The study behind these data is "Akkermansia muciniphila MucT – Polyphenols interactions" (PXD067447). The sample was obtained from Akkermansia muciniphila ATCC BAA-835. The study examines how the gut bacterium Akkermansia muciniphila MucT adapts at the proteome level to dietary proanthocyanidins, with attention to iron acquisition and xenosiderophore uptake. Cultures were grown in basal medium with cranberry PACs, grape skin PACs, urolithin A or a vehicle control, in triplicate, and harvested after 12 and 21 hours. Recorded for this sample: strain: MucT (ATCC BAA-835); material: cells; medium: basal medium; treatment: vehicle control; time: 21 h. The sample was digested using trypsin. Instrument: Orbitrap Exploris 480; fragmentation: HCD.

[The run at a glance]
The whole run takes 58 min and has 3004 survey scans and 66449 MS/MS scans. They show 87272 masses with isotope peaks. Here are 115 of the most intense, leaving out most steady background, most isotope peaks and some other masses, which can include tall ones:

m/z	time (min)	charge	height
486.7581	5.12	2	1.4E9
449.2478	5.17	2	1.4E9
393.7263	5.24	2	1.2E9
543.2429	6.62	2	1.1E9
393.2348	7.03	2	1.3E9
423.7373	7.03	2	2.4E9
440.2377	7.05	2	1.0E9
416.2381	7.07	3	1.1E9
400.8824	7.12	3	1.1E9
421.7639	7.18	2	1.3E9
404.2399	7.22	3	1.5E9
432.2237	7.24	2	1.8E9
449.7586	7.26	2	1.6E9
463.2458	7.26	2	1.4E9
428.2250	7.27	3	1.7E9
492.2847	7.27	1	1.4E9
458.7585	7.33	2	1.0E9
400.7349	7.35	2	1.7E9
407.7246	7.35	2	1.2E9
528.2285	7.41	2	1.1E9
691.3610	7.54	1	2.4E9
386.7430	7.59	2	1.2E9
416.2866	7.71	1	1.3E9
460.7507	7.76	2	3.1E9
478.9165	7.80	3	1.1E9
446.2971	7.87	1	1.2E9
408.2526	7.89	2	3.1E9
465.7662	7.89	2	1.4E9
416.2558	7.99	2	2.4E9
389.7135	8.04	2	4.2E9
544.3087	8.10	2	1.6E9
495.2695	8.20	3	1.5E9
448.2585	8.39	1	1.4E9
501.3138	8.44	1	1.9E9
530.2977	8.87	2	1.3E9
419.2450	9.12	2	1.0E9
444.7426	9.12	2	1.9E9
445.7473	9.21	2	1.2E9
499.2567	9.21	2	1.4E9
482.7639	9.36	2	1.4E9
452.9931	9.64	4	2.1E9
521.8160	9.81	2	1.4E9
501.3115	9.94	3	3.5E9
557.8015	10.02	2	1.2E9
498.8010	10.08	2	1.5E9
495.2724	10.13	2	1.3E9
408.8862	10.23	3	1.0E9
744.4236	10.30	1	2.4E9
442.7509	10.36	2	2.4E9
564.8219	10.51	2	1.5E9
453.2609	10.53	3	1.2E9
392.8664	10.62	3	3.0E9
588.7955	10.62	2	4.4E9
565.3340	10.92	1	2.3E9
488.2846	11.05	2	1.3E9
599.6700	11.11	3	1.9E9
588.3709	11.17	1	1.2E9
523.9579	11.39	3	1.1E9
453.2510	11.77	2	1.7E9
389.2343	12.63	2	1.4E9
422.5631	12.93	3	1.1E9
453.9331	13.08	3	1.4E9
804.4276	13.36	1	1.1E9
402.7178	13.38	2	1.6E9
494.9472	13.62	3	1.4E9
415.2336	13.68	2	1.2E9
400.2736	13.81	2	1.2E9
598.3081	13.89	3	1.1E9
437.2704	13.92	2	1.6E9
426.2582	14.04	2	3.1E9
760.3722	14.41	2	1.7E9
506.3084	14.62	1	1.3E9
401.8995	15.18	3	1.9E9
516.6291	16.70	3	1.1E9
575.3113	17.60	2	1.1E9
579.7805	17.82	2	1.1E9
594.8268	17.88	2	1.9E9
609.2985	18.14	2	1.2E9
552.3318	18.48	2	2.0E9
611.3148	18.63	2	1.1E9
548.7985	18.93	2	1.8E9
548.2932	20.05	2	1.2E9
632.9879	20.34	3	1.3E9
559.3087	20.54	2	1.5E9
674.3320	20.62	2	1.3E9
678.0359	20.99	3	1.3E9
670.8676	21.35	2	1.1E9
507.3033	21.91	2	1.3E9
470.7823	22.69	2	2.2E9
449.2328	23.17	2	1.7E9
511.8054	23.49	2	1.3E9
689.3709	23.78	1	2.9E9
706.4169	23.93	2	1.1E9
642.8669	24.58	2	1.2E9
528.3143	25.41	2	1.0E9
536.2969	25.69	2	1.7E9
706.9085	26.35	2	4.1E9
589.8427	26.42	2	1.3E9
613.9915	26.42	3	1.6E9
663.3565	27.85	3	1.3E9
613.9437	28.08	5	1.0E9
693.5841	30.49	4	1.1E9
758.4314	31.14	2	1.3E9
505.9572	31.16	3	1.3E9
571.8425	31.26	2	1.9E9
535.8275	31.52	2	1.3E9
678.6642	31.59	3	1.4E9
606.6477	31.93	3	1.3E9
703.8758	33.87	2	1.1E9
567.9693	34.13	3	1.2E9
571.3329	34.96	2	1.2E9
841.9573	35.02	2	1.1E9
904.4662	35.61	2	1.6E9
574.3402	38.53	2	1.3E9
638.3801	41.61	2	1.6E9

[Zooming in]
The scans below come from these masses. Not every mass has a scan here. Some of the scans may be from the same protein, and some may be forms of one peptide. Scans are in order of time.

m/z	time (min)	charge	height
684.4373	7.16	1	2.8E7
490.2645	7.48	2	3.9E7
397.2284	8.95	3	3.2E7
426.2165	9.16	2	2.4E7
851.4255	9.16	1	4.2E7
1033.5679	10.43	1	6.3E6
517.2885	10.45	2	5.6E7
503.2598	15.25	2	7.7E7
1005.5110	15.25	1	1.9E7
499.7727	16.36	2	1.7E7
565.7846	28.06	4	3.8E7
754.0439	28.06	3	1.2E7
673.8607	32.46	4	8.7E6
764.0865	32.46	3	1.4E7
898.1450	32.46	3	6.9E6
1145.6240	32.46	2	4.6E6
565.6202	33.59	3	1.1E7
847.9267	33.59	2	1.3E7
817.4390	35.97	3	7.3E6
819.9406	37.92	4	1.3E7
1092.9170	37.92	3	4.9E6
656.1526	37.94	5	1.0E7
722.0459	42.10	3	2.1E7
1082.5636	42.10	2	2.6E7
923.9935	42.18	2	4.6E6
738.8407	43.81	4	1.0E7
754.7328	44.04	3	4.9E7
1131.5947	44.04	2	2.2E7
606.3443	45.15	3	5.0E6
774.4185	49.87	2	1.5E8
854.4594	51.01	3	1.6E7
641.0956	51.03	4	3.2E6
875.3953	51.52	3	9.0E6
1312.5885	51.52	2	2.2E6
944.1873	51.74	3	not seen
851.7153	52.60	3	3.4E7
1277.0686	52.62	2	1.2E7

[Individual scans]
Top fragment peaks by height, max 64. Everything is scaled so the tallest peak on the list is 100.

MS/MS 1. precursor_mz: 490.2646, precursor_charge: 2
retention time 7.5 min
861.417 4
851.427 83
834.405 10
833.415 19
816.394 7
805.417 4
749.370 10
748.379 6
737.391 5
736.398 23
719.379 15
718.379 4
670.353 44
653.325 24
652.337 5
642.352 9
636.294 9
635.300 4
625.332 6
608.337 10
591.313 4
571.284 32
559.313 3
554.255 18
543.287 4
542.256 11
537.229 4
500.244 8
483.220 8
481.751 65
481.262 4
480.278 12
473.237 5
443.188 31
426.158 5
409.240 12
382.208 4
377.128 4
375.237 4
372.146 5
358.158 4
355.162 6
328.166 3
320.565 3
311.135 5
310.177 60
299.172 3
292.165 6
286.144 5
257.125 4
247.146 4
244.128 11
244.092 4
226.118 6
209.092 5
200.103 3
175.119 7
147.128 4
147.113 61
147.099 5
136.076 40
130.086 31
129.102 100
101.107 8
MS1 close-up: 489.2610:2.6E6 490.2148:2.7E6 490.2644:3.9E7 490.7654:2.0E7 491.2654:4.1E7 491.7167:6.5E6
Peak labels:
y1 +K	147.113
y2 +Y	310.177
y3 +V	409.240
y4 +A	480.278
y5 +Q	608.337
y6 +Q	736.398
y7 +D	851.427
b2 +KD	244.128
b4 +QQ	500.244
b5 +A	571.284
b5++	286.144
b6 +V	670.353
b7 +Y	833.415
y1-H2O	129.102
y1-NH3	130.086
y2-H2O	292.165
y5-NH3	591.313
y6-NH3	719.379
y7-NH3	834.405
b2-H2O	226.118
b3-NH3	355.162
b4-NH3	483.220
b5-NH3	554.255
b6-H2O	652.337
b6-NH3	653.325
b7-NH3	816.394
a1	101.107
a5	543.287
a6	642.352
a7	805.417
prec-H2O++	481.262
prec-NH3++	481.751
int QA	200.103
int DQ	244.092
int QQ	257.125
int QAV	299.172
int DQQA	443.188
immonium Y	136.076
Best candidate: KDQQAVYK (confidence 99%)
Protein: Ribonuclease G (CXT95_07450, A0A2N8I1Y1)

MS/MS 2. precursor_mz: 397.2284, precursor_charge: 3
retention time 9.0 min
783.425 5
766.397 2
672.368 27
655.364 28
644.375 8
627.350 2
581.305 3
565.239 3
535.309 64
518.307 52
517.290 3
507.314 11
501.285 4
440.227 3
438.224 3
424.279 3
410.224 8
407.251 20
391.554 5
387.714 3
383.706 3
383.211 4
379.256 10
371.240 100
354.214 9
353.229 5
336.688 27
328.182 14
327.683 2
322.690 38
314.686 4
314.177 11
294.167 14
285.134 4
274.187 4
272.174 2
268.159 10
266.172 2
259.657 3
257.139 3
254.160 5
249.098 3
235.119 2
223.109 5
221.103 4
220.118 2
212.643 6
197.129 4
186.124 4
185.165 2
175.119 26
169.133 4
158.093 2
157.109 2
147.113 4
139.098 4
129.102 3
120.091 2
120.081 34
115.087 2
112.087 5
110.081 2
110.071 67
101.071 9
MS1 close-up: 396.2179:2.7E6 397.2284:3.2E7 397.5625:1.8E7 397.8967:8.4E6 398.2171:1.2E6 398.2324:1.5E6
Peak labels:
y1 +R	175.119
y2 +V	274.187
y3 +P	371.240
y3++	186.124
y4 +F	518.307
y4++	259.657
y5 +H	655.364
y6 +Q	783.425
y8++ +HI	517.290
b2 +RH	294.167
b3 +I	407.251
b4 +Q	535.309
b4++	268.159
b5 +H	672.368
b5++	336.688
b6++ +F	410.224
y1-H2O	157.109
y1-NH3	158.093
y3-H2O	353.229
y3-NH3	354.214
y4-NH3	501.285
y6-NH3	766.397
y6-NH3++	383.706
b5-H2O++	327.683
a2	266.172
a3	379.256
a4	507.314
a5	644.375
prec-NH3+++	391.554
int PV-CO	169.133
int PV	197.129
int HF-CO	257.139
int HF	285.134
immonium Q	101.071
immonium H	110.071
immonium R-NH3	112.087
immonium F	120.081
Best candidate: RHIQHFPVR (confidence 99%)
Protein: Ribonuclease G (CXT95_07450, A0A2N8I1Y1)

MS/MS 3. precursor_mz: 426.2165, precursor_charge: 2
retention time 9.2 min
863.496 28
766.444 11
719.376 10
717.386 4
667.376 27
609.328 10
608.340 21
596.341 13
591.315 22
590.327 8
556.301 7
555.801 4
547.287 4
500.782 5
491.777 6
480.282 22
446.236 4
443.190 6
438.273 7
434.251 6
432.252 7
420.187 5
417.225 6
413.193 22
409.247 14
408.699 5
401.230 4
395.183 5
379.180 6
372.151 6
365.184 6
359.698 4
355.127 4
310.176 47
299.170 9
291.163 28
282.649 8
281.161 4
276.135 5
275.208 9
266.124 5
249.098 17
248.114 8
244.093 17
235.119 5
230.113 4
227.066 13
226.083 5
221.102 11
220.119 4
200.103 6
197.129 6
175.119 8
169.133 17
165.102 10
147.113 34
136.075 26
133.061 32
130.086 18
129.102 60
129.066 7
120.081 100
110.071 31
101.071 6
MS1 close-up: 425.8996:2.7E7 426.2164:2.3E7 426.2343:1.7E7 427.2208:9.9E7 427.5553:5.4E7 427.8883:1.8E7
Against scan 1, the neutral mass is about 128.10 Da lighter. Recurring here: that scan's y1, y2, y3, y4 and y5. Shifted by that mass: that scan's b4 to 372.151 (b3 here), b5 to 443.190 (b4 here).
Peak labels:
y1 +K	147.113
y2 +Y	310.176
y3 +V	409.247
y4 +A	480.282
y5 +Q	608.340
b2 +DQ	244.093
b3 +Q	372.151
b4 +A	443.190
y1-H2O	129.102
y1-NH3	130.086
y5-NH3	591.315
y6-NH3	719.376
b2-H2O	226.083
b2-NH3	227.066
b3-NH3	355.127
int QAV	299.170
immonium Q	101.071
immonium Y	136.075
Best candidate: DQQAVYK (confidence 99%)
Protein: Ribonuclease G (CXT95_07450, A0A2N8I1Y1)
Probable second peptide in the scan: FQHPVAGTYKK, charge 3, m/z 425.90; its peaks: y2 275.208, b2 276.135, b3 413.193, y3 438.273, y5 596.341, y6 667.376, y7 766.444, y8 863.496

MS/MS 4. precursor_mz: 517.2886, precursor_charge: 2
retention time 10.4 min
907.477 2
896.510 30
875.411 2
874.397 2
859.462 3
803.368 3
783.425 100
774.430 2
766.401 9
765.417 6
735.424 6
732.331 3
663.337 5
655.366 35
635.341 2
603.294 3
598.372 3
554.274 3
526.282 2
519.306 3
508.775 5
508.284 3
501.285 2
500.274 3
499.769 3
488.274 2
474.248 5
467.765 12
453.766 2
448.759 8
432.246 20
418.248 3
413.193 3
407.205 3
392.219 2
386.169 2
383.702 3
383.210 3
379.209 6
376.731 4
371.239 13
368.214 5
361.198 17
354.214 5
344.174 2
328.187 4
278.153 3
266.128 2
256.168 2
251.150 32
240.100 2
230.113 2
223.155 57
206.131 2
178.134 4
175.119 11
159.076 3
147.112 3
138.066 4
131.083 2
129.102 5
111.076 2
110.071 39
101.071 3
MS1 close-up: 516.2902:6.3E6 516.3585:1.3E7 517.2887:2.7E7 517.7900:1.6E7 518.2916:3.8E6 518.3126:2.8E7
Against scan 2, this peptide measures about 156.10 Da lighter. Recurring here: that scan's y1, y3, y5 and y6. Moved by the same mass: scan 2's b3 to 251.150 (b2 here), b4 to 379.209 (b3 here).
Peak labels:
y1 +R	175.119
y3 +PV	371.239
y5 +HF	655.366
y5++	328.187
y6 +Q	783.425
y6++	392.219
y7 +I	896.510
y7++	448.759
b2 +HI	251.150
b3 +Q	379.209
b5 +HF	663.337
b7 +PV	859.462
y3-NH3	354.214
y4-NH3	501.285
y6-NH3	766.401
y6-NH3++	383.702
b3-H2O	361.198
a2	223.155
a5	635.341
prec-H2O++	508.284
prec-NH3++	508.775
int QHF	413.193
immonium Q	101.071
immonium H	110.071
immonium H 13C	111.076
Best candidate: HIQHFPVR (confidence 99%)
Protein: Ribonuclease G (CXT95_07450, A0A2N8I1Y1)
Probable second peptide in the scan: SAAAEEPAMR, charge 2, m/z 516.74; its peaks: b2 159.076, b3 230.113, y4 474.248, y5 603.294, y6 732.331, y7 803.368

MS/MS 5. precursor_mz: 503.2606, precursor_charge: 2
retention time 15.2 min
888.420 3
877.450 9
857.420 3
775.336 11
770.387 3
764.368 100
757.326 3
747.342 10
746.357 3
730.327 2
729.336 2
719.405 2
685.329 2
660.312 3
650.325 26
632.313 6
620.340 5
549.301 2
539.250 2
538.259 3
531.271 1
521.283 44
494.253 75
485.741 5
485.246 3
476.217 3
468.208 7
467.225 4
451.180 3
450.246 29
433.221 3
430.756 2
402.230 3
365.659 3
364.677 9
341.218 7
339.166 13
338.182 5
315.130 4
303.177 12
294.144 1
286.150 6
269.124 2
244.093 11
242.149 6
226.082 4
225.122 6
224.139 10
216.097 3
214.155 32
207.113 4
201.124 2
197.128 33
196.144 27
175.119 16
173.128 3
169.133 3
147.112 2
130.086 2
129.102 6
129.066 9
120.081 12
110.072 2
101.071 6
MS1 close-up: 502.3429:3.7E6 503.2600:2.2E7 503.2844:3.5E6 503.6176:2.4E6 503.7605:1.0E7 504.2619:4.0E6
Peak labels:
y1 +R	175.119
y2 +Q	303.177
y3 +F	450.246
y4 +A	521.283
y5 +E	650.325
y6 +N	764.368
y7 +I	877.450
b2 +QI	242.149
y2-NH3	286.150
y3-NH3	433.221
y5-H2O	632.313
y6-H2O	746.357
y6-NH3	747.342
b2-H2O	224.139
b2-NH3	225.122
b3-H2O	338.182
b3-NH3	339.166
b4-H2O	467.225
b4-NH3	468.208
b5-H2O	538.259
b5-NH3	539.250
b6-H2O	685.329
a1	101.071
a2	214.155
prec-H2O++	494.253
int NE-CO	216.097
int NE-H2O	226.082
int NE	244.093
int NEA	315.130
immonium F	120.081
Best candidate: QINEAFQR (confidence 99%)
Protein: Ribonuclease G (CXT95_07450, A0A2N8I1Y1)

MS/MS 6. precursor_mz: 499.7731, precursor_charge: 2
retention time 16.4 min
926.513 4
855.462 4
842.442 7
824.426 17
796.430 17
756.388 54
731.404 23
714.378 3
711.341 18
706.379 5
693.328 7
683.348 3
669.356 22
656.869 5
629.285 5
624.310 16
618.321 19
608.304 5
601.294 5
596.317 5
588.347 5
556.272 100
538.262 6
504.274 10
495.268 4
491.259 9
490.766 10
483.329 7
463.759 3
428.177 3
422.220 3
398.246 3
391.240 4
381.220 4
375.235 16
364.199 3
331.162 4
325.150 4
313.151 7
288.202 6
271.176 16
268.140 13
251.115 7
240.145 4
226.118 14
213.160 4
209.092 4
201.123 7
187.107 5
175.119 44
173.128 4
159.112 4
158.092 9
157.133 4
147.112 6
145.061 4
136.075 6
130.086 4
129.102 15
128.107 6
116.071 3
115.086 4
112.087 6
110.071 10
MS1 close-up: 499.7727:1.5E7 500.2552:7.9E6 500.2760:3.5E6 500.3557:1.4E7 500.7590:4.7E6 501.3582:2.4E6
Peak labels:
y1 +R	175.119
y2 +L	288.202
y3 +S	375.235
y4 +E	504.274
y5 +N	618.321
y6 +L	731.404
b2 +(pyro)-QR	268.140
b3 +L	381.220
b4 +N	495.268
b5 +E	624.310
b6 +S	711.341
b7 +L	824.426
y1-NH3	158.092
y2-NH3	271.176
y5-NH3	601.294
y6-NH3	714.378
b2-NH3	251.115
b3-NH3	364.199
b6-H2O	693.328
a2	240.145
a5	596.317
a6	683.348
a7	796.430
prec-H2O++	490.766
prec-NH3++	491.259
immonium R-NH3	112.087
Best candidate: (pyro)-QRLNESLR (confidence 99%)
Protein: Ribonuclease G (CXT95_07450, A0A2N8I1Y1)

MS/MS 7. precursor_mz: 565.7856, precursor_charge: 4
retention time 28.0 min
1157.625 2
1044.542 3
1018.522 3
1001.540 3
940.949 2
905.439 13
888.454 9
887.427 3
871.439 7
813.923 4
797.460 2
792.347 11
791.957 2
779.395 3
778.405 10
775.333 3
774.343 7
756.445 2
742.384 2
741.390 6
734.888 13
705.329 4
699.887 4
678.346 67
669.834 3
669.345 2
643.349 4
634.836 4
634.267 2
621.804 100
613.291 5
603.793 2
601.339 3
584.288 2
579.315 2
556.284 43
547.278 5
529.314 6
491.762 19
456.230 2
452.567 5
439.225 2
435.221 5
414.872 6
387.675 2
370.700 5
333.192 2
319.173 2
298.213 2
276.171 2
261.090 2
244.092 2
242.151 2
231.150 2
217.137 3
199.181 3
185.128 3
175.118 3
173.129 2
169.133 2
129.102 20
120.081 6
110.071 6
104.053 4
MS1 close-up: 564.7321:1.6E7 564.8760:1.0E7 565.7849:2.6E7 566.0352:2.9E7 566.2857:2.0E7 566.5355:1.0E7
Peak labels:
y1 +R	175.118
y3 +SG	319.173
y4 +H	456.230
y5 +Q	584.288
y6++ +R	370.700
y7++ +E	435.221
y8++ +L	491.762
y9++ +E	556.284
y10++ +M	621.804
y10+++	414.872
y11++ +L	678.346
y11+++	452.567
y12++ +L	734.888
y13++ +S	778.405
y14++ +A	813.923
y15++ +D	871.439
b2 +FK	276.171
b7	792.347
b8 +L	905.439
b9 +L	1018.522
y9-H2O++	547.278
y10-NH3++	613.291
y11-H2O++	669.345
y11-NH3++	669.834
b7-H2O	774.343
b7-NH3	775.333
b7-H2O++	387.675
b8-H2O	887.427
int NE	244.092
int ME	261.090
immonium M	104.053
immonium H	110.071
immonium F	120.081
Best candidate: FKNEDASLLMELERQHSGR (confidence 98%)
Protein: Ribonuclease G (CXT95_07450, A0A2N8I1Y1)

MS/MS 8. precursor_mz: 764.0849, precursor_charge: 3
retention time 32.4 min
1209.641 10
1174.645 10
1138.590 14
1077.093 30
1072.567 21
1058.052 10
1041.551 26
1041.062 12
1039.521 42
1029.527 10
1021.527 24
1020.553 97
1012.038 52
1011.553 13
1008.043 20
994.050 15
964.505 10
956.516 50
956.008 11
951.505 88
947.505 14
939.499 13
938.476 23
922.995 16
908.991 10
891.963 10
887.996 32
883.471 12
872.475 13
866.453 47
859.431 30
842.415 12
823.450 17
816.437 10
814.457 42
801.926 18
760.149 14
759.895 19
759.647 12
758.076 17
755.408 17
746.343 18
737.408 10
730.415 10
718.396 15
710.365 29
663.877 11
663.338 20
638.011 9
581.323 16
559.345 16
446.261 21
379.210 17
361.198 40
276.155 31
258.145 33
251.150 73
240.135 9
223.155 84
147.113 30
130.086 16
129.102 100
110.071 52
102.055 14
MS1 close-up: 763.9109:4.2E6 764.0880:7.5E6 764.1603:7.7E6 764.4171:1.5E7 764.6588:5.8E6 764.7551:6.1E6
Compared with scan 4, this peptide measures about 1256.67 Da heavier. Recurring here: scan 4's b2, b3 and b5. Moved by the same mass, divided by the ion's charge: scan 4's y5++ to 956.516 (y16++ here), y6++ to 1020.553 (y17++ here), y7++ to 1077.093 (y18++ here).
Peak labels:
y1 +K	147.113
y2 +E	276.155
y4 +GI	446.261
y5 +L	559.345
y8 +FEE	964.505
y10 +PI	1174.645
y14++	814.457
y15++ +F	887.996
y16++ +H	956.516
y17++ +Q	1020.553
y18++ +I	1077.093
y18+++	718.396
b2 +HI	251.150
b3 +Q	379.210
b5 +HF	663.338
b11++	663.877
b12++ +F	737.408
b13++ +E	801.926
b14++ +E	866.453
b15++ +L	922.995
b16++ +G	951.505
b17++ +I	1008.043
b18++ +E	1072.567
y1-H2O	129.102
y1-NH3	130.086
y2-H2O	258.145
y16-H2O++	947.505
y17-H2O++	1011.553
y17-NH3++	1012.038
b3-H2O	361.198
a2	223.155
prec-H2O+++	758.076
immonium E	102.055
immonium H	110.071
Best candidate: HIQHFPVRTPIFEELGIEK (confidence 99%)
Protein: Ribonuclease G (CXT95_07450, A0A2N8I1Y1)

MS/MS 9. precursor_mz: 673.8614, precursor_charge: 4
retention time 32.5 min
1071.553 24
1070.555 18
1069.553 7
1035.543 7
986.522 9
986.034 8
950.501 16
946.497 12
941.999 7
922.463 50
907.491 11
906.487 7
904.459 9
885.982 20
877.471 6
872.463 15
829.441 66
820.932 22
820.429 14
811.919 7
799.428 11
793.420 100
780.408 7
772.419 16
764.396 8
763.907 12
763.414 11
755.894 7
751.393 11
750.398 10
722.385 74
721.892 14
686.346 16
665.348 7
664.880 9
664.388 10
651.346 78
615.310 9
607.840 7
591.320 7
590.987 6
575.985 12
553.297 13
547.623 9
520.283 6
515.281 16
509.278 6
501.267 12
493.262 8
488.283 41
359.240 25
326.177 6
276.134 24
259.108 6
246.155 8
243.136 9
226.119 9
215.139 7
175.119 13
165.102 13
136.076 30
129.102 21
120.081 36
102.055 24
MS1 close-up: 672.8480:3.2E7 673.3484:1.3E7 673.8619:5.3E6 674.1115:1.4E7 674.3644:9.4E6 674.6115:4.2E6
Peak labels:
y1 +R	175.119
y2 +A	246.155
y3 +I	359.240
y4 +E	488.283
y5 +Y	651.346
y5++	326.177
y6 +A	722.385
y7 +A	793.420
y8 +E	922.463
y9 +L	1035.543
b11++	607.840
b12++ +L	664.388
b13++ +D	721.892
b14++ +T	772.419
b14+++	515.281
b15++ +N	829.441
b15+++	553.297
b16++ +L	885.982
b16+++	590.987
b17++ +E	950.501
y8-H2O	904.459
b2-NH3	226.119
b14-H2O++	763.414
b14-NH3++	763.907
b15-H2O++	820.429
b15-NH3++	820.932
b16-NH3++	877.471
b17-NH3++	941.999
int TI	215.139
int LE	243.136
immonium E	102.055
immonium Y	136.076
b16+++ 13C	591.320
Best candidate: NKGTKDLDKTILDTNLEAAYEIAR (confidence 98%)
Protein: Ribonuclease G (CXT95_07450, A0A2N8I1Y1)

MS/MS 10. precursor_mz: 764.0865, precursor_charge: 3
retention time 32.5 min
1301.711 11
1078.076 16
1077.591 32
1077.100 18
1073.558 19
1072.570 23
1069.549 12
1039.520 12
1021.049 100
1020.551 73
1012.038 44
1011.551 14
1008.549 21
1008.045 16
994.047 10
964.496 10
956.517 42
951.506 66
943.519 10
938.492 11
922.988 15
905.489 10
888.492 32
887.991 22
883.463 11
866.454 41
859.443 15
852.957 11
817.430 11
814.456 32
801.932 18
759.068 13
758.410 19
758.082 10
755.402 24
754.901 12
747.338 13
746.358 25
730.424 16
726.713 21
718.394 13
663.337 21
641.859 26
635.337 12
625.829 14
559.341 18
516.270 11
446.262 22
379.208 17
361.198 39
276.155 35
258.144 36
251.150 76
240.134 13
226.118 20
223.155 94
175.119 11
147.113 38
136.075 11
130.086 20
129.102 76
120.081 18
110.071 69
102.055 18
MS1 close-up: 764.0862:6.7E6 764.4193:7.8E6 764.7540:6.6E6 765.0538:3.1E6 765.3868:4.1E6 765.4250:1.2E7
Same precursor as scan 8 and at about the same time. Shared peaks include that scan's y5, y8, y14++, y15++, y16++, y17++, y18++ and y18+++.
Peak labels:
y1 +K	147.113
y2 +E	276.155
y4 +GI	446.262
y5 +L	559.341
y7 +EE	817.430
y8 +F	964.496
y9 +I	1077.591
y14++	814.456
y15++ +F	887.991
y16++ +H	956.517
y17++ +Q	1020.551
y18++ +I	1077.100
y18+++	718.394
b2 +HI	251.150
b3 +Q	379.208
b4 +H	516.270
b5 +F	663.337
b13++	801.932
b14++ +E	866.454
b15++ +L	922.988
b16++ +G	951.506
b17++ +I	1008.045
b18++ +E	1072.570
y1-H2O	129.102
y1-NH3	130.086
y2-H2O	258.144
y17-H2O++	1011.551
y17-NH3++	1012.038
b3-H2O	361.198
a2	223.155
a5	635.337
prec-H2O+++	758.082
prec-NH3+++	758.410
immonium E	102.055
immonium H	110.071
immonium F	120.081
y15++ 13C	888.492
b17++ 13C	1008.549
y17++ 13C	1021.049
Best candidate: HIQHFPVRTPIFEELGIEK (confidence 99%)
Protein: Ribonuclease G (CXT95_07450, A0A2N8I1Y1)

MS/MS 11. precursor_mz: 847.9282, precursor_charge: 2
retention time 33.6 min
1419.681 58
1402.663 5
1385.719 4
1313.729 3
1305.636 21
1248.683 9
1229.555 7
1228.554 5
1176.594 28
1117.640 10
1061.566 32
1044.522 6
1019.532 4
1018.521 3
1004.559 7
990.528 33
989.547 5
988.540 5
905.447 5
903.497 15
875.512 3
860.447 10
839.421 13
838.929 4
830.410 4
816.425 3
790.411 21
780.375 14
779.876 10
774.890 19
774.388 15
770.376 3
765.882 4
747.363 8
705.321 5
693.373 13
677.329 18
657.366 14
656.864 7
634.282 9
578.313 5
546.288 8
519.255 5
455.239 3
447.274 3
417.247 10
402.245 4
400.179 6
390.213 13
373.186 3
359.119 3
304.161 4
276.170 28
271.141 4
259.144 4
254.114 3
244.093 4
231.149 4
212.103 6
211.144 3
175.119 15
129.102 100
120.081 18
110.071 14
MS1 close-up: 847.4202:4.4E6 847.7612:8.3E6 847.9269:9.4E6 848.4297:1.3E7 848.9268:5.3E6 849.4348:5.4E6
Against scan 7, the neutral mass is about 565.27 Da lighter. Shared peaks include that scan's b2, b9 and y1.
Peak labels:
y1 +R	175.119
y2 +E	304.161
y3 +L	417.247
y4 +E	546.288
y5 +M	677.329
y6 +L	790.411
y7 +L	903.497
y8 +S	990.528
y9 +A	1061.566
y10 +D	1176.594
y11 +E	1305.636
y12 +N	1419.681
y13++ +K	774.388
b2 +FK	276.170
b3 +N	390.213
b4 +E	519.255
b5 +D	634.282
b6 +A	705.321
b9 +SLL	1018.521
y12-NH3	1402.663
y13-NH3++	765.882
b2-NH3	259.144
b3-NH3	373.186
int NE	244.093
int NED	359.119
immonium F	120.081
y13++ 13C	774.890
Best candidate: FKNEDASLLMELER (confidence 99%)
Protein: Ribonuclease G (CXT95_07450, A0A2N8I1Y1)
Probable second peptide in the scan: GLFHSLDEDVDPNLKLTEDLNR, charge 3, m/z 847.43; its peaks: y3 402.245, b4 455.239, y6 747.363, y7 860.447, y8 988.540, b11 1228.554

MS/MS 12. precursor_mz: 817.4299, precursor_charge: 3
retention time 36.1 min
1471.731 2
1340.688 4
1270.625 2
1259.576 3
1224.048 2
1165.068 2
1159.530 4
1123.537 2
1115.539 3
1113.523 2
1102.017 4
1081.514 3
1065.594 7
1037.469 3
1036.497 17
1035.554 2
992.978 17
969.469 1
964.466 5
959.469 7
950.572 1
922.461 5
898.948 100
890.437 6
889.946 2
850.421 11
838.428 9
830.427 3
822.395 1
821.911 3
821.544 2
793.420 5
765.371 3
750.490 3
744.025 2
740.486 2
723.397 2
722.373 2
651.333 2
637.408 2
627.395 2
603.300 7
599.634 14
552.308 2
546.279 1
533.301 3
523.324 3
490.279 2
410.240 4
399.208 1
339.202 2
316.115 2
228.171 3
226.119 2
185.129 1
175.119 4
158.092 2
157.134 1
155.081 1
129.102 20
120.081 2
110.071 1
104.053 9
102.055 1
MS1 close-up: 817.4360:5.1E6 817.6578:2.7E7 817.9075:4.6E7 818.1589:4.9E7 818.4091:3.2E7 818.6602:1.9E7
Against scan 9, this peptide measures about 242.15 Da lighter. Shared peaks include that scan's y1, y7, y8 and y9.
Peak labels:
y1 +R	175.119
y7	793.420
y8 +E	922.461
y9 +L	1035.554
y1-NH3	158.092
y15-NH3++	838.428
immonium E	102.055
Best candidate: GTKDLDKTILDTNLEAAYEIAR (confidence 60%); alternatively anything else (confidence 40%)
Protein: Ribonuclease G (CXT95_07450, A0A2N8I1Y1), if the peptide is right
Probable second peptide in the scan: VKPGAIAIAEDMSGMPGLCRPVDEGGIGFSHR, charge 4, m/z 817.65; its peaks: b2 228.171, y3 399.208, y4 546.279, y5 603.300, b8 750.490, y8 830.427, b10 950.572, y9 959.469, b11 1065.594, y12 1270.625, b14 1340.688, b15 1471.731

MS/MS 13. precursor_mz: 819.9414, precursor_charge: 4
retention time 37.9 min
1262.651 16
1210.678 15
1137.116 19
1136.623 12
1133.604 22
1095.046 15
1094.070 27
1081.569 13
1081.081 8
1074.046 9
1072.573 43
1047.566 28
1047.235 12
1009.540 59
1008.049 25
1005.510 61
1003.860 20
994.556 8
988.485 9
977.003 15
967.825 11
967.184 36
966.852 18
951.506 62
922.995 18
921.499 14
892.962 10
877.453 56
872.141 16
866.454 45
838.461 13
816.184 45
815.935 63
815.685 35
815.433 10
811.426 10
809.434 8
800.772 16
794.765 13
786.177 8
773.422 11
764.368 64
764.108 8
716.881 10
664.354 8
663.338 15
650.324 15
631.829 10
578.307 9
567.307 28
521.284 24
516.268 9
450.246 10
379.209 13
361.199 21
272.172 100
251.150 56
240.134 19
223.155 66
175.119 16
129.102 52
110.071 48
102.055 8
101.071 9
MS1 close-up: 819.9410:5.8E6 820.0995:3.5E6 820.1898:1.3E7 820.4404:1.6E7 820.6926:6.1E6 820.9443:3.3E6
Against scan 10, this peptide measures about 986.50 Da heavier. The peaks in common include scan 10's b3, b4, b5, b14++, b15++, b16++, b17++ and b18++. Shifted by that mass, divided by the ion's charge: scan 10's y1 to 1133.604 (y9 here), y2 to 1262.651 (y10 here), y18+++ to 1047.235 (y26+++ here).
Peak labels:
y1 +R	175.119
y3 +FQ	450.246
y4 +A	521.284
y5 +E	650.324
y6 +N	764.368
y7 +I	877.453
y8 +Q	1005.510
y9 +K	1133.604
y9++	567.307
y10 +E	1262.651
y10++	631.829
y12++ +GI	716.881
y13++ +L	773.422
y18++	1081.081
y22+++	872.141
y24+++ +HF	966.852
y25+++ +Q	1009.540
y26+++ +I	1047.235
b2 +HI	251.150
b3 +Q	379.209
b4 +H	516.268
b5 +F	663.338
b14++	866.454
b15++ +L	922.995
b16++ +G	951.506
b17++ +I	1008.049
b18++ +E	1072.573
b19++ +K	1136.623
b20+++ +Q	800.772
b21+++ +I	838.461
y8-NH3	988.485
b3-H2O	361.199
a2	223.155
prec-H2O++++	815.433
prec-NH3++++	815.685
immonium Q	101.071
immonium E	102.055
immonium H	110.071
prec-NH3++++ 13C	815.935
prec-NH3++++ 13C2	816.184
y24+++ 13C	967.184
y26+++ 13C	1047.566
b19++ 13C	1137.116
Best candidate: HIQHFPVRTPIFEELGIEKQINEAFQR (confidence 99%)
Protein: Ribonuclease G (CXT95_07450, A0A2N8I1Y1)

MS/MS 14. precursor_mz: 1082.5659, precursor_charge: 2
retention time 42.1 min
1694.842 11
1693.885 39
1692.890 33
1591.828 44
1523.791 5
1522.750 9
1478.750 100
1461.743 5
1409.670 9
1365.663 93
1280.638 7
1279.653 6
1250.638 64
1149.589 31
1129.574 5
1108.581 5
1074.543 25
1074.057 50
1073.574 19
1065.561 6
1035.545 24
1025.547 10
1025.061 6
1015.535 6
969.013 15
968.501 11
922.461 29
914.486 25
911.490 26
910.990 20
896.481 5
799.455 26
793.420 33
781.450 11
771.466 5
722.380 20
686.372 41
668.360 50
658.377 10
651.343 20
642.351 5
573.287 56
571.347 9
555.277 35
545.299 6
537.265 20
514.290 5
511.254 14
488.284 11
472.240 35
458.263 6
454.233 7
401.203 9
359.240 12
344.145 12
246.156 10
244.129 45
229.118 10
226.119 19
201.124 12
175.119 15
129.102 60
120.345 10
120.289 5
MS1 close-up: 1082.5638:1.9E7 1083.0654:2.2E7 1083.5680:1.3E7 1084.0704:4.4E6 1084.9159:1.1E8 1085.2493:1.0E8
Against scan 9, this peptide measures about 528.30 Da lighter. The peaks in common include that scan's y2, y3, y4, y5, y6, y7, y8 and y9.
Peak labels:
y1 +R	175.119
y2 +A	246.156
y3 +I	359.240
y4 +E	488.284
y5 +Y	651.343
y6 +A	722.380
y7 +A	793.420
y8 +E	922.461
y9 +L	1035.545
y10 +N	1149.589
y11 +T	1250.638
y12 +D	1365.663
y13 +L	1478.750
y14 +I	1591.828
y15 +T	1692.890
y16++ +K	910.990
y17++ +D	968.501
b2 +DL	229.118
b3 +D	344.145
b4 +K	472.240
b5 +T	573.287
b6 +I	686.372
b7 +L	799.455
b8 +D	914.486
b9 +T	1015.535
b10 +N	1129.574
b4-H2O	454.233
b5-H2O	555.277
b6-H2O	668.360
b7-H2O	781.450
a2	201.124
a6	658.377
int DK	244.129
int LDKT	458.263
y16++ 13C	911.490
y15 13C	1693.885
Best candidate: DLDKTILDTNLEAAYEIAR (confidence 99%)
Protein: Ribonuclease G (CXT95_07450, A0A2N8I1Y1)

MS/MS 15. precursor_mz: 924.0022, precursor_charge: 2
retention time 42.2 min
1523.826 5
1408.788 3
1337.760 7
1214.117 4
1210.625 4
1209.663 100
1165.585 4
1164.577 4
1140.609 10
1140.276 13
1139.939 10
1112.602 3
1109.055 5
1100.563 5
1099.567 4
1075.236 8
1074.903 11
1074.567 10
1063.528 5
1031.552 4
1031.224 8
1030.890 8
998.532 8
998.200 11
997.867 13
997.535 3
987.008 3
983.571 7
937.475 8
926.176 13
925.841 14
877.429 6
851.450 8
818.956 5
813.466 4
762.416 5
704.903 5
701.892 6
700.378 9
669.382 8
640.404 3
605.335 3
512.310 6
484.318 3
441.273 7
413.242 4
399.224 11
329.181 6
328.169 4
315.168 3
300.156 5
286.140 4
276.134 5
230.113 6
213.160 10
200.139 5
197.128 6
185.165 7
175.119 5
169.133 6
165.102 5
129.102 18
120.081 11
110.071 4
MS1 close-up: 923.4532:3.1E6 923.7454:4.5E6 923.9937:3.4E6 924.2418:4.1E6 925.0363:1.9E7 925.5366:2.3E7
Peak labels:
y1 +R	175.119
y9	1063.528
y10 +T	1164.577
b2 +TQ	230.113
b3 +V	329.181
y10 13C	1165.585
Best candidate: TQVLQITPIGLM(ox)EMTR (confidence 50%); alternatively TQVLQITPIGLMEM(ox)TR (confidence 35%)
Same sequence; the site is what is uncertain.
Protein: Ribonuclease G (CXT95_07450, A0A2N8I1Y1)

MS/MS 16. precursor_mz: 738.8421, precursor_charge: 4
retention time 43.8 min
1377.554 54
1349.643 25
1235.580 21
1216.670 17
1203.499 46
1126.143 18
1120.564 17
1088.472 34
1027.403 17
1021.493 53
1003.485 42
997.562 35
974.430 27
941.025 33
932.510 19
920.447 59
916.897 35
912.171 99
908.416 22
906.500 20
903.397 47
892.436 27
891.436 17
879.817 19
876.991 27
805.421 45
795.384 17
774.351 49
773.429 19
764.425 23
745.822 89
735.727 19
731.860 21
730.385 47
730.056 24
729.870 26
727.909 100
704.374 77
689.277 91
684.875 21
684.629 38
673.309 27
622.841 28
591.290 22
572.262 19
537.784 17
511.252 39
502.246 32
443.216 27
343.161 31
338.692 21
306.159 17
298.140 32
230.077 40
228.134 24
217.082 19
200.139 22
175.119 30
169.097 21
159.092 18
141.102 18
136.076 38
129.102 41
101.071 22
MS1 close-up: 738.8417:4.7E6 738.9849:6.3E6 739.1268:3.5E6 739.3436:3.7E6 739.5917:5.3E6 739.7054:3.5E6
Peak labels:
y1 +R	175.119
y2 +M	306.159
y3 +H	443.216
y4 +E	572.262
y5 +T	673.309
y6 +T	774.351
y7 +E	903.397
y8 +A	974.430
y9 +N	1088.472
y10 +D	1203.499
y11 +C(pam)	1377.554
y11++	689.277
y12++ +I	745.822
y15++ +DNI	916.897
b5	591.290
b6 +L	704.374
b7 +T	805.421
b8 +D	920.447
b9 +T	1021.493
b9++	511.252
b10 +V	1120.564
b11 +D	1235.580
b12 +N	1349.643
b13++ +I	731.860
b9-H2O	1003.485
b9-H2O++	502.246
int NI-CO	200.139
int TD	217.082
int NI	228.134
int DN	230.077
int DNI	343.161
Best candidate: TARDFLTDTVDNIIC(pam)DNAETTEHMR (confidence 90%)
Protein: Ribonuclease G (CXT95_07450, A0A2N8I1Y1)

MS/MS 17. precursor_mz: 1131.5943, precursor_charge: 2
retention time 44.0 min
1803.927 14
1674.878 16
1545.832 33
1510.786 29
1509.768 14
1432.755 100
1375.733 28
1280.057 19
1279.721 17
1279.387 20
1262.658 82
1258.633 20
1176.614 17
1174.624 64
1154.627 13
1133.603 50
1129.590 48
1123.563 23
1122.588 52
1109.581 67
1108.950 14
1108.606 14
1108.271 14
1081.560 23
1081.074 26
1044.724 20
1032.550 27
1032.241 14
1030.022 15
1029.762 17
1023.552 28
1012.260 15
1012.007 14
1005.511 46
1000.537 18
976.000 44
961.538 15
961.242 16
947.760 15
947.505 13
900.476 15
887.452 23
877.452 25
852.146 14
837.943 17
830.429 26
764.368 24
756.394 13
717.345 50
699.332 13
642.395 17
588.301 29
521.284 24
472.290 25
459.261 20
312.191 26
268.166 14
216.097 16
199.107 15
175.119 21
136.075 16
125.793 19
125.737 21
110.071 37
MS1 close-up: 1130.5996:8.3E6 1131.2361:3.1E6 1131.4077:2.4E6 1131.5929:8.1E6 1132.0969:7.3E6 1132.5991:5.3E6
Against scan 13, the neutral mass is about 1014.56 Da lighter. The peaks in common include scan 13's y1, y4, y6, y7, y8, y9, y10 and y18++.
Peak labels:
y1 +R	175.119
y4 +AFQ	521.284
y6 +NE	764.368
y7 +I	877.452
y8 +Q	1005.511
y9 +K	1133.603
y10 +E	1262.658
y11 +I	1375.733
y12 +G	1432.755
y13 +L	1545.832
y14 +E	1674.878
y14++	837.943
y15 +E	1803.927
y16++ +F	976.000
y17++ +I	1032.550
y18++ +P	1081.074
b2 +TP	199.107
b3 +I	312.191
b4 +F	459.261
b5 +E	588.301
b6 +E	717.345
b7 +L	830.429
b8 +G	887.452
b9 +I	1000.537
b6-H2O	699.332
prec-H2O++	1122.588
Best candidate: TPIFEELGIEKQINEAFQR (confidence 99%)
Protein: Ribonuclease G (CXT95_07450, A0A2N8I1Y1)

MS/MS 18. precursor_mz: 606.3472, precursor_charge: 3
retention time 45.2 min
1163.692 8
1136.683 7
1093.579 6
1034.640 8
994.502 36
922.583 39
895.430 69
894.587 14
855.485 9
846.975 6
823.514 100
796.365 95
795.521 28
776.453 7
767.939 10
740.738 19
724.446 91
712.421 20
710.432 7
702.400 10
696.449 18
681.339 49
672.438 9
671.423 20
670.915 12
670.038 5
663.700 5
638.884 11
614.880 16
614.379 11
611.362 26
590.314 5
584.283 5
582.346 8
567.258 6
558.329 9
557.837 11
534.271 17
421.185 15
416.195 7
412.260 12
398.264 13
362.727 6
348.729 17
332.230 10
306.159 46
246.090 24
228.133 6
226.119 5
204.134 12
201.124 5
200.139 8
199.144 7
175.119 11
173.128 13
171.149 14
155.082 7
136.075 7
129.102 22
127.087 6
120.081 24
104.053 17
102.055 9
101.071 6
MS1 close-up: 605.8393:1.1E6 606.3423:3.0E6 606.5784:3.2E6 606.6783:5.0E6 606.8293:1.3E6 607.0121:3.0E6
Peak labels:
y1 +R	175.119
y2 +M	306.159
y3 +D	421.185
y4 +I	534.271
y5 +F	681.339
y6 +D	796.365
y7 +V	895.430
y8 +V	994.502
y9 +V	1093.579
b6	611.362
b7 +L	724.446
b7++	362.727
b8 +V	823.514
b8++	412.260
b9 +V	922.583
b11 +VD	1136.683
b2-NH3++	127.087
a7	696.449
a8	795.521
a9	894.587
int VV-CO	171.149
int VV	199.144
int NI-CO	200.139
int NI	228.133
immonium M	104.053
immonium F	120.081
Best candidate: LRNIGGLVVVDFIDMR (confidence 90%)
Protein: Ribonuclease G (CXT95_07450, A0A2N8I1Y1)
Probable second peptide in the scan: MNIGPAEGTQFIESFKNLIKGK, charge 4, m/z 606.33; its peaks: y2 204.134, b2 246.090, y3 332.230, b4 416.195, b6 584.283, y6 672.438, y9 1034.640

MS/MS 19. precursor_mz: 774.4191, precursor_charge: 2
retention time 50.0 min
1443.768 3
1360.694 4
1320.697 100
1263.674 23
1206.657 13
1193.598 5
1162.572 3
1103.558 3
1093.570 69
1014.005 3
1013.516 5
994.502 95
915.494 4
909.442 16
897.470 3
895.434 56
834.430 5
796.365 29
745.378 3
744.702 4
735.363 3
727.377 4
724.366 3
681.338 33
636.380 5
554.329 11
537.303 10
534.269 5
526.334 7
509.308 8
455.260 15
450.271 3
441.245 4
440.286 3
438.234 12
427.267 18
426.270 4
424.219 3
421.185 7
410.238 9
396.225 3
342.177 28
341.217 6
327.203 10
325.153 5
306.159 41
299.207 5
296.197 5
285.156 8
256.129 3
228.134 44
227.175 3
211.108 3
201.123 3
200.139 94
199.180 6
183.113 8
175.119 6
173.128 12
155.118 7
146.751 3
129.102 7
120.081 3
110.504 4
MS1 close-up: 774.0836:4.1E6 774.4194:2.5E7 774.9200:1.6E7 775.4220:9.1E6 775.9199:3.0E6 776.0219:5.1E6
Compared with scan 18, this peptide measures about 269.20 Da lighter. The peaks in common include that scan's y2, y3, y4, y5, y6, y7, y8 and y9. Shifted by that mass: scan 18's b7 to 455.260 (b5 here), b8 to 554.329 (b6 here).
Peak labels:
y1 +R	175.119
y2 +M	306.159
y3 +D	421.185
y4 +I	534.269
y5 +F	681.338
y6 +D	796.365
y7 +V	895.434
y8 +V	994.502
y9 +V	1093.570
y10 +L	1206.657
y11 +G	1263.674
y12 +G	1320.697
b2 +NI	228.134
b3 +G	285.156
b4 +G	342.177
b5 +L	455.260
b6 +V	554.329
b2-NH3	211.108
b4-NH3	325.153
b5-NH3	438.234
b6-NH3	537.303
a2	200.139
a5	427.267
a6	526.334
int GGLV	327.203
immonium F	120.081
Best candidate: NIGGLVVVDFIDMR (confidence 99%)
Protein: Ribonuclease G (CXT95_07450, A0A2N8I1Y1)
Probable second peptide in the scan: IINMSSVIGLVGNIGQANYAASK, charge 3, m/z 774.08; its peaks: b2 227.175, b3 341.217, y7 724.366, y9 909.442, b9 915.494, y12 1193.598

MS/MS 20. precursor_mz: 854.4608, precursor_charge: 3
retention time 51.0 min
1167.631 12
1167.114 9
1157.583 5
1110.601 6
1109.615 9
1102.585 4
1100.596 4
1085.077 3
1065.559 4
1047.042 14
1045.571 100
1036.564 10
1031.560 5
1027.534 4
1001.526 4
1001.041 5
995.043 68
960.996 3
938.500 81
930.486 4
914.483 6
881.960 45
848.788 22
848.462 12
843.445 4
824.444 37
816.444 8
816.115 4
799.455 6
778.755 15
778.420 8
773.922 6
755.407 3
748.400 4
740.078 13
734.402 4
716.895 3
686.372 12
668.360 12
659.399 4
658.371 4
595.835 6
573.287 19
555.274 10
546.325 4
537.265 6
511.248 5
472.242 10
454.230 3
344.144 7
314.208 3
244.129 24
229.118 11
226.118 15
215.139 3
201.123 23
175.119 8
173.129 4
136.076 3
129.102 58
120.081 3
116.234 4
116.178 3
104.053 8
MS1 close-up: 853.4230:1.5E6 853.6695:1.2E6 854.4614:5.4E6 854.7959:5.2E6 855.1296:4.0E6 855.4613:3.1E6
Compared with scan 14, this peptide measures about 397.24 Da heavier. Recurring here: that scan's b2, b3, b4, b5, b6, b7, b8 and y1. Shifted by that mass, divided by the ion's charge: that scan's y16++ to 1109.615 (y19++ here).
Peak labels:
y1 +R	175.119
y10++	595.835
y12++ +LE	716.895
y13++ +N	773.922
y14++ +T	824.444
y15++ +D	881.960
y16++ +L	938.500
y17++ +I	995.043
y18++ +T	1045.571
y19++ +K	1109.615
y19+++	740.078
y20+++ +D	778.420
y21+++ +L	816.115
b2 +DL	229.118
b3 +D	344.144
b4 +K	472.242
b5 +T	573.287
b6 +I	686.372
b7 +L	799.455
b8 +D	914.483
y8-NH3	1031.560
y18-H2O++	1036.564
b4-H2O	454.230
b5-H2O	555.274
b6-H2O	668.360
a2	201.123
prec-H2O+++	848.462
prec-NH3+++	848.788
int TI	215.139
int DK	244.129
immonium Y	136.076
y20+++ 13C	778.755
y21+++ 13C	816.444
Best candidate: DLDKTILDTNLEAAYEIARQLR (confidence 99%)
Protein: Ribonuclease G (CXT95_07450, A0A2N8I1Y1)

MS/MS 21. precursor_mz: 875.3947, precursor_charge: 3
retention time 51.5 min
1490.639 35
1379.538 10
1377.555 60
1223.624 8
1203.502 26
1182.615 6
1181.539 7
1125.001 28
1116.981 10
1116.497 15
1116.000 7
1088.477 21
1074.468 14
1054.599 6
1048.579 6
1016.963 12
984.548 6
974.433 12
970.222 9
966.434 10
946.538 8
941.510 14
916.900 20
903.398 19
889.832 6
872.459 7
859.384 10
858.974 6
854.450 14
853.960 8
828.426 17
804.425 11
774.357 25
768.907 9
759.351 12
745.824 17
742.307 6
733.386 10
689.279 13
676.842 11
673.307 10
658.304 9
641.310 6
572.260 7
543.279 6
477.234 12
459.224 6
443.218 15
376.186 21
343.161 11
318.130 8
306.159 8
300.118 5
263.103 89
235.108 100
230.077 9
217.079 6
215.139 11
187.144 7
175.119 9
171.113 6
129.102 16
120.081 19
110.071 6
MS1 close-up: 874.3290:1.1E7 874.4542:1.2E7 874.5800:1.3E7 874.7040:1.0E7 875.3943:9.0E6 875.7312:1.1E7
Compared with scan 16, the neutral mass is about 328.18 Da lighter. The peaks in common include that scan's y7, y8, y9, y10, y11, y11++, y12++ and y15++. Moved by the same mass: scan 16's b7 to 477.234 (b4 here).
Peak labels:
y1 +R	175.119
y2 +M	306.159
y3 +H	443.218
y4 +E	572.260
y5 +T	673.307
y6 +T	774.357
y7 +E	903.398
y8 +A	974.433
y9 +N	1088.477
y10 +D	1203.502
y11 +C(pam)	1377.555
y11++	689.279
y12 +I	1490.639
y12++	745.824
y14++ +NI	859.384
y15++ +D	916.900
y16++ +V	966.434
y17++ +T	1016.963
y18++ +D	1074.468
y19++ +T	1125.001
y20++ +L	1181.539
b2 +DF	263.103
b3 +L	376.186
b4 +T	477.234
y19-H2O++	1116.000
b4-H2O	459.224
a2	235.108
int LT-CO	187.144
int LT	215.139
int DN	230.077
int TDT-H2O	300.118
int TDT	318.130
int DNI	343.161
immonium H	110.071
immonium F	120.081
y19-H2O++ 13C	1116.497
Best candidate: DFLTDTVDNIIC(pam)DNAETTEHMR (confidence 90%)
Protein: Ribonuclease G (CXT95_07450, A0A2N8I1Y1)

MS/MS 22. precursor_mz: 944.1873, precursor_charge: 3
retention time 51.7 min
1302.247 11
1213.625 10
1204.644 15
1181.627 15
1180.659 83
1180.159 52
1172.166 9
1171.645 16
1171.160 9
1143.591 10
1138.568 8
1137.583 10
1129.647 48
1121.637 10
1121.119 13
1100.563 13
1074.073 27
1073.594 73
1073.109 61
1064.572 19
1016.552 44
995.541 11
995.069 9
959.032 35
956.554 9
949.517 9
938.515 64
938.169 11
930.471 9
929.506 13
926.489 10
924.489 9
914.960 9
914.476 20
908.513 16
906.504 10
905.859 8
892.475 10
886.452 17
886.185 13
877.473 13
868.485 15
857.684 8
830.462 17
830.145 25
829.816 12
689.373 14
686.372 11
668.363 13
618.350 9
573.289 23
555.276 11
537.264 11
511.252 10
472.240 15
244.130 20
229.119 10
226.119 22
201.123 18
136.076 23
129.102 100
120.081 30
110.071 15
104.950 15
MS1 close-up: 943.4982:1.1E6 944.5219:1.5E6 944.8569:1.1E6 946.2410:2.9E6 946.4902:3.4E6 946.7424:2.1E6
Against scan 20, the neutral mass is about 269.18 Da heavier. The peaks in common include that scan's b2, b4, b5, b6 and b8. Shifted by that mass, divided by the ion's charge: that scan's y13++ to 908.513 (y15++ here), y14++ to 959.032 (y16++ here), y15++ to 1016.552 (y17++ here), y18++ to 1180.159 (y20++ here).
Peak labels:
y15++	908.513
y16++ +T	959.032
y17++ +D	1016.552
y20++ +TIL	1180.159
b2 +DL	229.119
b4 +DK	472.240
b5 +T	573.289
b6 +I	686.372
b8 +LD	914.476
b20++	1137.583
y18-NH3++	1064.572
y19-NH3++	1121.119
y20-H2O++	1171.160
y20-NH3++	1171.645
b5-H2O	555.276
b6-H2O	668.363
a2	201.123
prec-NH3+++	938.515
int DK	244.130
immonium Y	136.076
y20++ 13C	1180.659
Best candidate: DLDKTILDTNLEAAYEIARQLRLR (confidence 90%)
Protein: Ribonuclease G (CXT95_07450, A0A2N8I1Y1)

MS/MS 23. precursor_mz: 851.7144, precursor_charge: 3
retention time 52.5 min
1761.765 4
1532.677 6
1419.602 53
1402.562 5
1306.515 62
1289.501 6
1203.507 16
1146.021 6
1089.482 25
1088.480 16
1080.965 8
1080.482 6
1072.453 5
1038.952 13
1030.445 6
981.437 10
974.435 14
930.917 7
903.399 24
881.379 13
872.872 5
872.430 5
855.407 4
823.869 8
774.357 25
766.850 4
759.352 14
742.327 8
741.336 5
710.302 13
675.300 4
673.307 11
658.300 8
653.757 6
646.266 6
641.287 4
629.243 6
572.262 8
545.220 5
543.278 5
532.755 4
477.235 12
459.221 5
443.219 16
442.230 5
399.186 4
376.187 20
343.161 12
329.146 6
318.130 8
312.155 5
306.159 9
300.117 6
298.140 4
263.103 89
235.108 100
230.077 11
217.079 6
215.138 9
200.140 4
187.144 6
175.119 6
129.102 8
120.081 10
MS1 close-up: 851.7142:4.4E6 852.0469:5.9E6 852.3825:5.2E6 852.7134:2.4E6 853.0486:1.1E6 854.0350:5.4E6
Against scan 21, the neutral mass is about 71.04 Da lighter. The peaks in common include scan 21's y3, y4, y5, y6, y7, y8, y9 and y10. Shifted by that mass, divided by the ion's charge: scan 21's y11 to 1306.515, y11++ to 653.757, y12 to 1419.602, y12++ to 710.302, y14++ to 823.869.
Peak labels:
y1 +R	175.119
y2 +M	306.159
y3 +H	443.219
y4 +E	572.262
y5 +T	673.307
y6 +T	774.357
y7 +E	903.399
y8 +A	974.435
y9 +N	1088.480
y10 +D	1203.507
y11 +C	1306.515
y11++	653.757
y12 +I	1419.602
y12++	710.302
y13 +I	1532.677
y13++	766.850
y14++ +N	823.869
y15 +D	1761.765
y15++	881.379
y16++ +V	930.917
y17++ +T	981.437
y18++ +D	1038.952
y19++ +T	1089.482
y20++ +L	1146.021
b2 +DF	263.103
b3 +L	376.187
b4 +T	477.235
y11-NH3	1289.501
y12-NH3	1402.562
y15-NH3++	872.872
y18-NH3++	1030.445
y19-NH3++	1080.965
b4-H2O	459.221
b6-H2O	675.300
a2	235.108
int LT-CO	187.144
int LT	215.138
int DN	230.077
int TDT-H2O	300.117
int TDT	318.130
int VDN	329.146
int DNI	343.161
int VDNI	442.230
immonium F	120.081
Best candidate: DFLTDTVDNIICDNAETTEHMR (confidence 99%)
Protein: Ribonuclease G (CXT95_07450, A0A2N8I1Y1)

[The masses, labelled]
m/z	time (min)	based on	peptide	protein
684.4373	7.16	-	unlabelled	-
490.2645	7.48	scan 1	KDQQAVYK	Ribonuclease G (A0A2N8I1Y1)
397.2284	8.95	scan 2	RHIQHFPVR	Ribonuclease G (A0A2N8I1Y1)
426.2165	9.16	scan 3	DQQAVYK	Ribonuclease G (A0A2N8I1Y1)
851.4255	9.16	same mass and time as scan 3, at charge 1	DQQAVYK	Ribonuclease G (A0A2N8I1Y1)
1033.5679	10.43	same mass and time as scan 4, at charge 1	HIQHFPVR	Ribonuclease G (A0A2N8I1Y1)
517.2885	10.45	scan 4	HIQHFPVR	Ribonuclease G (A0A2N8I1Y1)
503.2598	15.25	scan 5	QINEAFQR	Ribonuclease G (A0A2N8I1Y1)
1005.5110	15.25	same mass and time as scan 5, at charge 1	QINEAFQR	Ribonuclease G (A0A2N8I1Y1)
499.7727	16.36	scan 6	(pyro)-QRLNESLR	Ribonuclease G (A0A2N8I1Y1)
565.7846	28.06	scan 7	FKNEDASLLMELERQHSGR	Ribonuclease G (A0A2N8I1Y1)
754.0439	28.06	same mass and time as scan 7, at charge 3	FKNEDASLLMELERQHSGR	Ribonuclease G (A0A2N8I1Y1)
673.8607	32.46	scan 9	NKGTKDLDKTILDTNLEAAYEIAR	Ribonuclease G (A0A2N8I1Y1)
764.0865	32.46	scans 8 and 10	HIQHFPVRTPIFEELGIEK	Ribonuclease G (A0A2N8I1Y1)
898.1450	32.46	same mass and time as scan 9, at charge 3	NKGTKDLDKTILDTNLEAAYEIAR	Ribonuclease G (A0A2N8I1Y1)
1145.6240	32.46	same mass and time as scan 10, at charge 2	HIQHFPVRTPIFEELGIEK	Ribonuclease G (A0A2N8I1Y1)
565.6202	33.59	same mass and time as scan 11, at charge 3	FKNEDASLLMELER	Ribonuclease G (A0A2N8I1Y1)
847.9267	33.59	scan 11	FKNEDASLLMELER	Ribonuclease G (A0A2N8I1Y1)
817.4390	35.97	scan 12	GTKDLDKTILDTNLEAAYEIAR (uncertain)	Ribonuclease G (A0A2N8I1Y1), if the peptide is right
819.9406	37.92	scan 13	HIQHFPVRTPIFEELGIEKQINEAFQR	Ribonuclease G (A0A2N8I1Y1)
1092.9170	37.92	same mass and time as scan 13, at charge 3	HIQHFPVRTPIFEELGIEKQINEAFQR	Ribonuclease G (A0A2N8I1Y1)
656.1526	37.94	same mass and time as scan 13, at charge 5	HIQHFPVRTPIFEELGIEKQINEAFQR	Ribonuclease G (A0A2N8I1Y1)
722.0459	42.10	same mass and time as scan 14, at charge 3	DLDKTILDTNLEAAYEIAR	Ribonuclease G (A0A2N8I1Y1)
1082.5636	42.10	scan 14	DLDKTILDTNLEAAYEIAR	Ribonuclease G (A0A2N8I1Y1)
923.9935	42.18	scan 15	TQVLQITPIGLM(ox)EMTR (site uncertain)	Ribonuclease G (A0A2N8I1Y1)
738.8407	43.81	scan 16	TARDFLTDTVDNIIC(pam)DNAETTEHMR	Ribonuclease G (A0A2N8I1Y1)
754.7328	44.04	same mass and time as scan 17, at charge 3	TPIFEELGIEKQINEAFQR	Ribonuclease G (A0A2N8I1Y1)
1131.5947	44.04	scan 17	TPIFEELGIEKQINEAFQR	Ribonuclease G (A0A2N8I1Y1)
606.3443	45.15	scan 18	LRNIGGLVVVDFIDMR	Ribonuclease G (A0A2N8I1Y1)
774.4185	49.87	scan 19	NIGGLVVVDFIDMR	Ribonuclease G (A0A2N8I1Y1)
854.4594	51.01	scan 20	DLDKTILDTNLEAAYEIARQLR	Ribonuclease G (A0A2N8I1Y1)
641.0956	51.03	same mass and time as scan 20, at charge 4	DLDKTILDTNLEAAYEIARQLR	Ribonuclease G (A0A2N8I1Y1)
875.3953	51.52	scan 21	DFLTDTVDNIIC(pam)DNAETTEHMR	Ribonuclease G (A0A2N8I1Y1)
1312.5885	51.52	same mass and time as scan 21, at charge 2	DFLTDTVDNIIC(pam)DNAETTEHMR	Ribonuclease G (A0A2N8I1Y1)
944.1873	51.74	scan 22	DLDKTILDTNLEAAYEIARQLRLR	Ribonuclease G (A0A2N8I1Y1)
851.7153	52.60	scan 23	DFLTDTVDNIICDNAETTEHMR	Ribonuclease G (A0A2N8I1Y1)
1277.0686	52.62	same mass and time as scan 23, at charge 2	DFLTDTVDNIICDNAETTEHMR	Ribonuclease G (A0A2N8I1Y1)

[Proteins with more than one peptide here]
- Scans 1, 2, 3, 4, 5, 6, 7, 8, 9, 10, 11, 13, 14, 15, 16, 17, 18, 19, 20, 21, 22 and 23: 20 peptides of Ribonuclease G (CXT95_07450, A0A2N8I1Y1). These scans cover residues 247-271, 283-310, 338-380, 383-390, 403-426 and 482-500 of its 531 residues. Scan 12 may belong here too.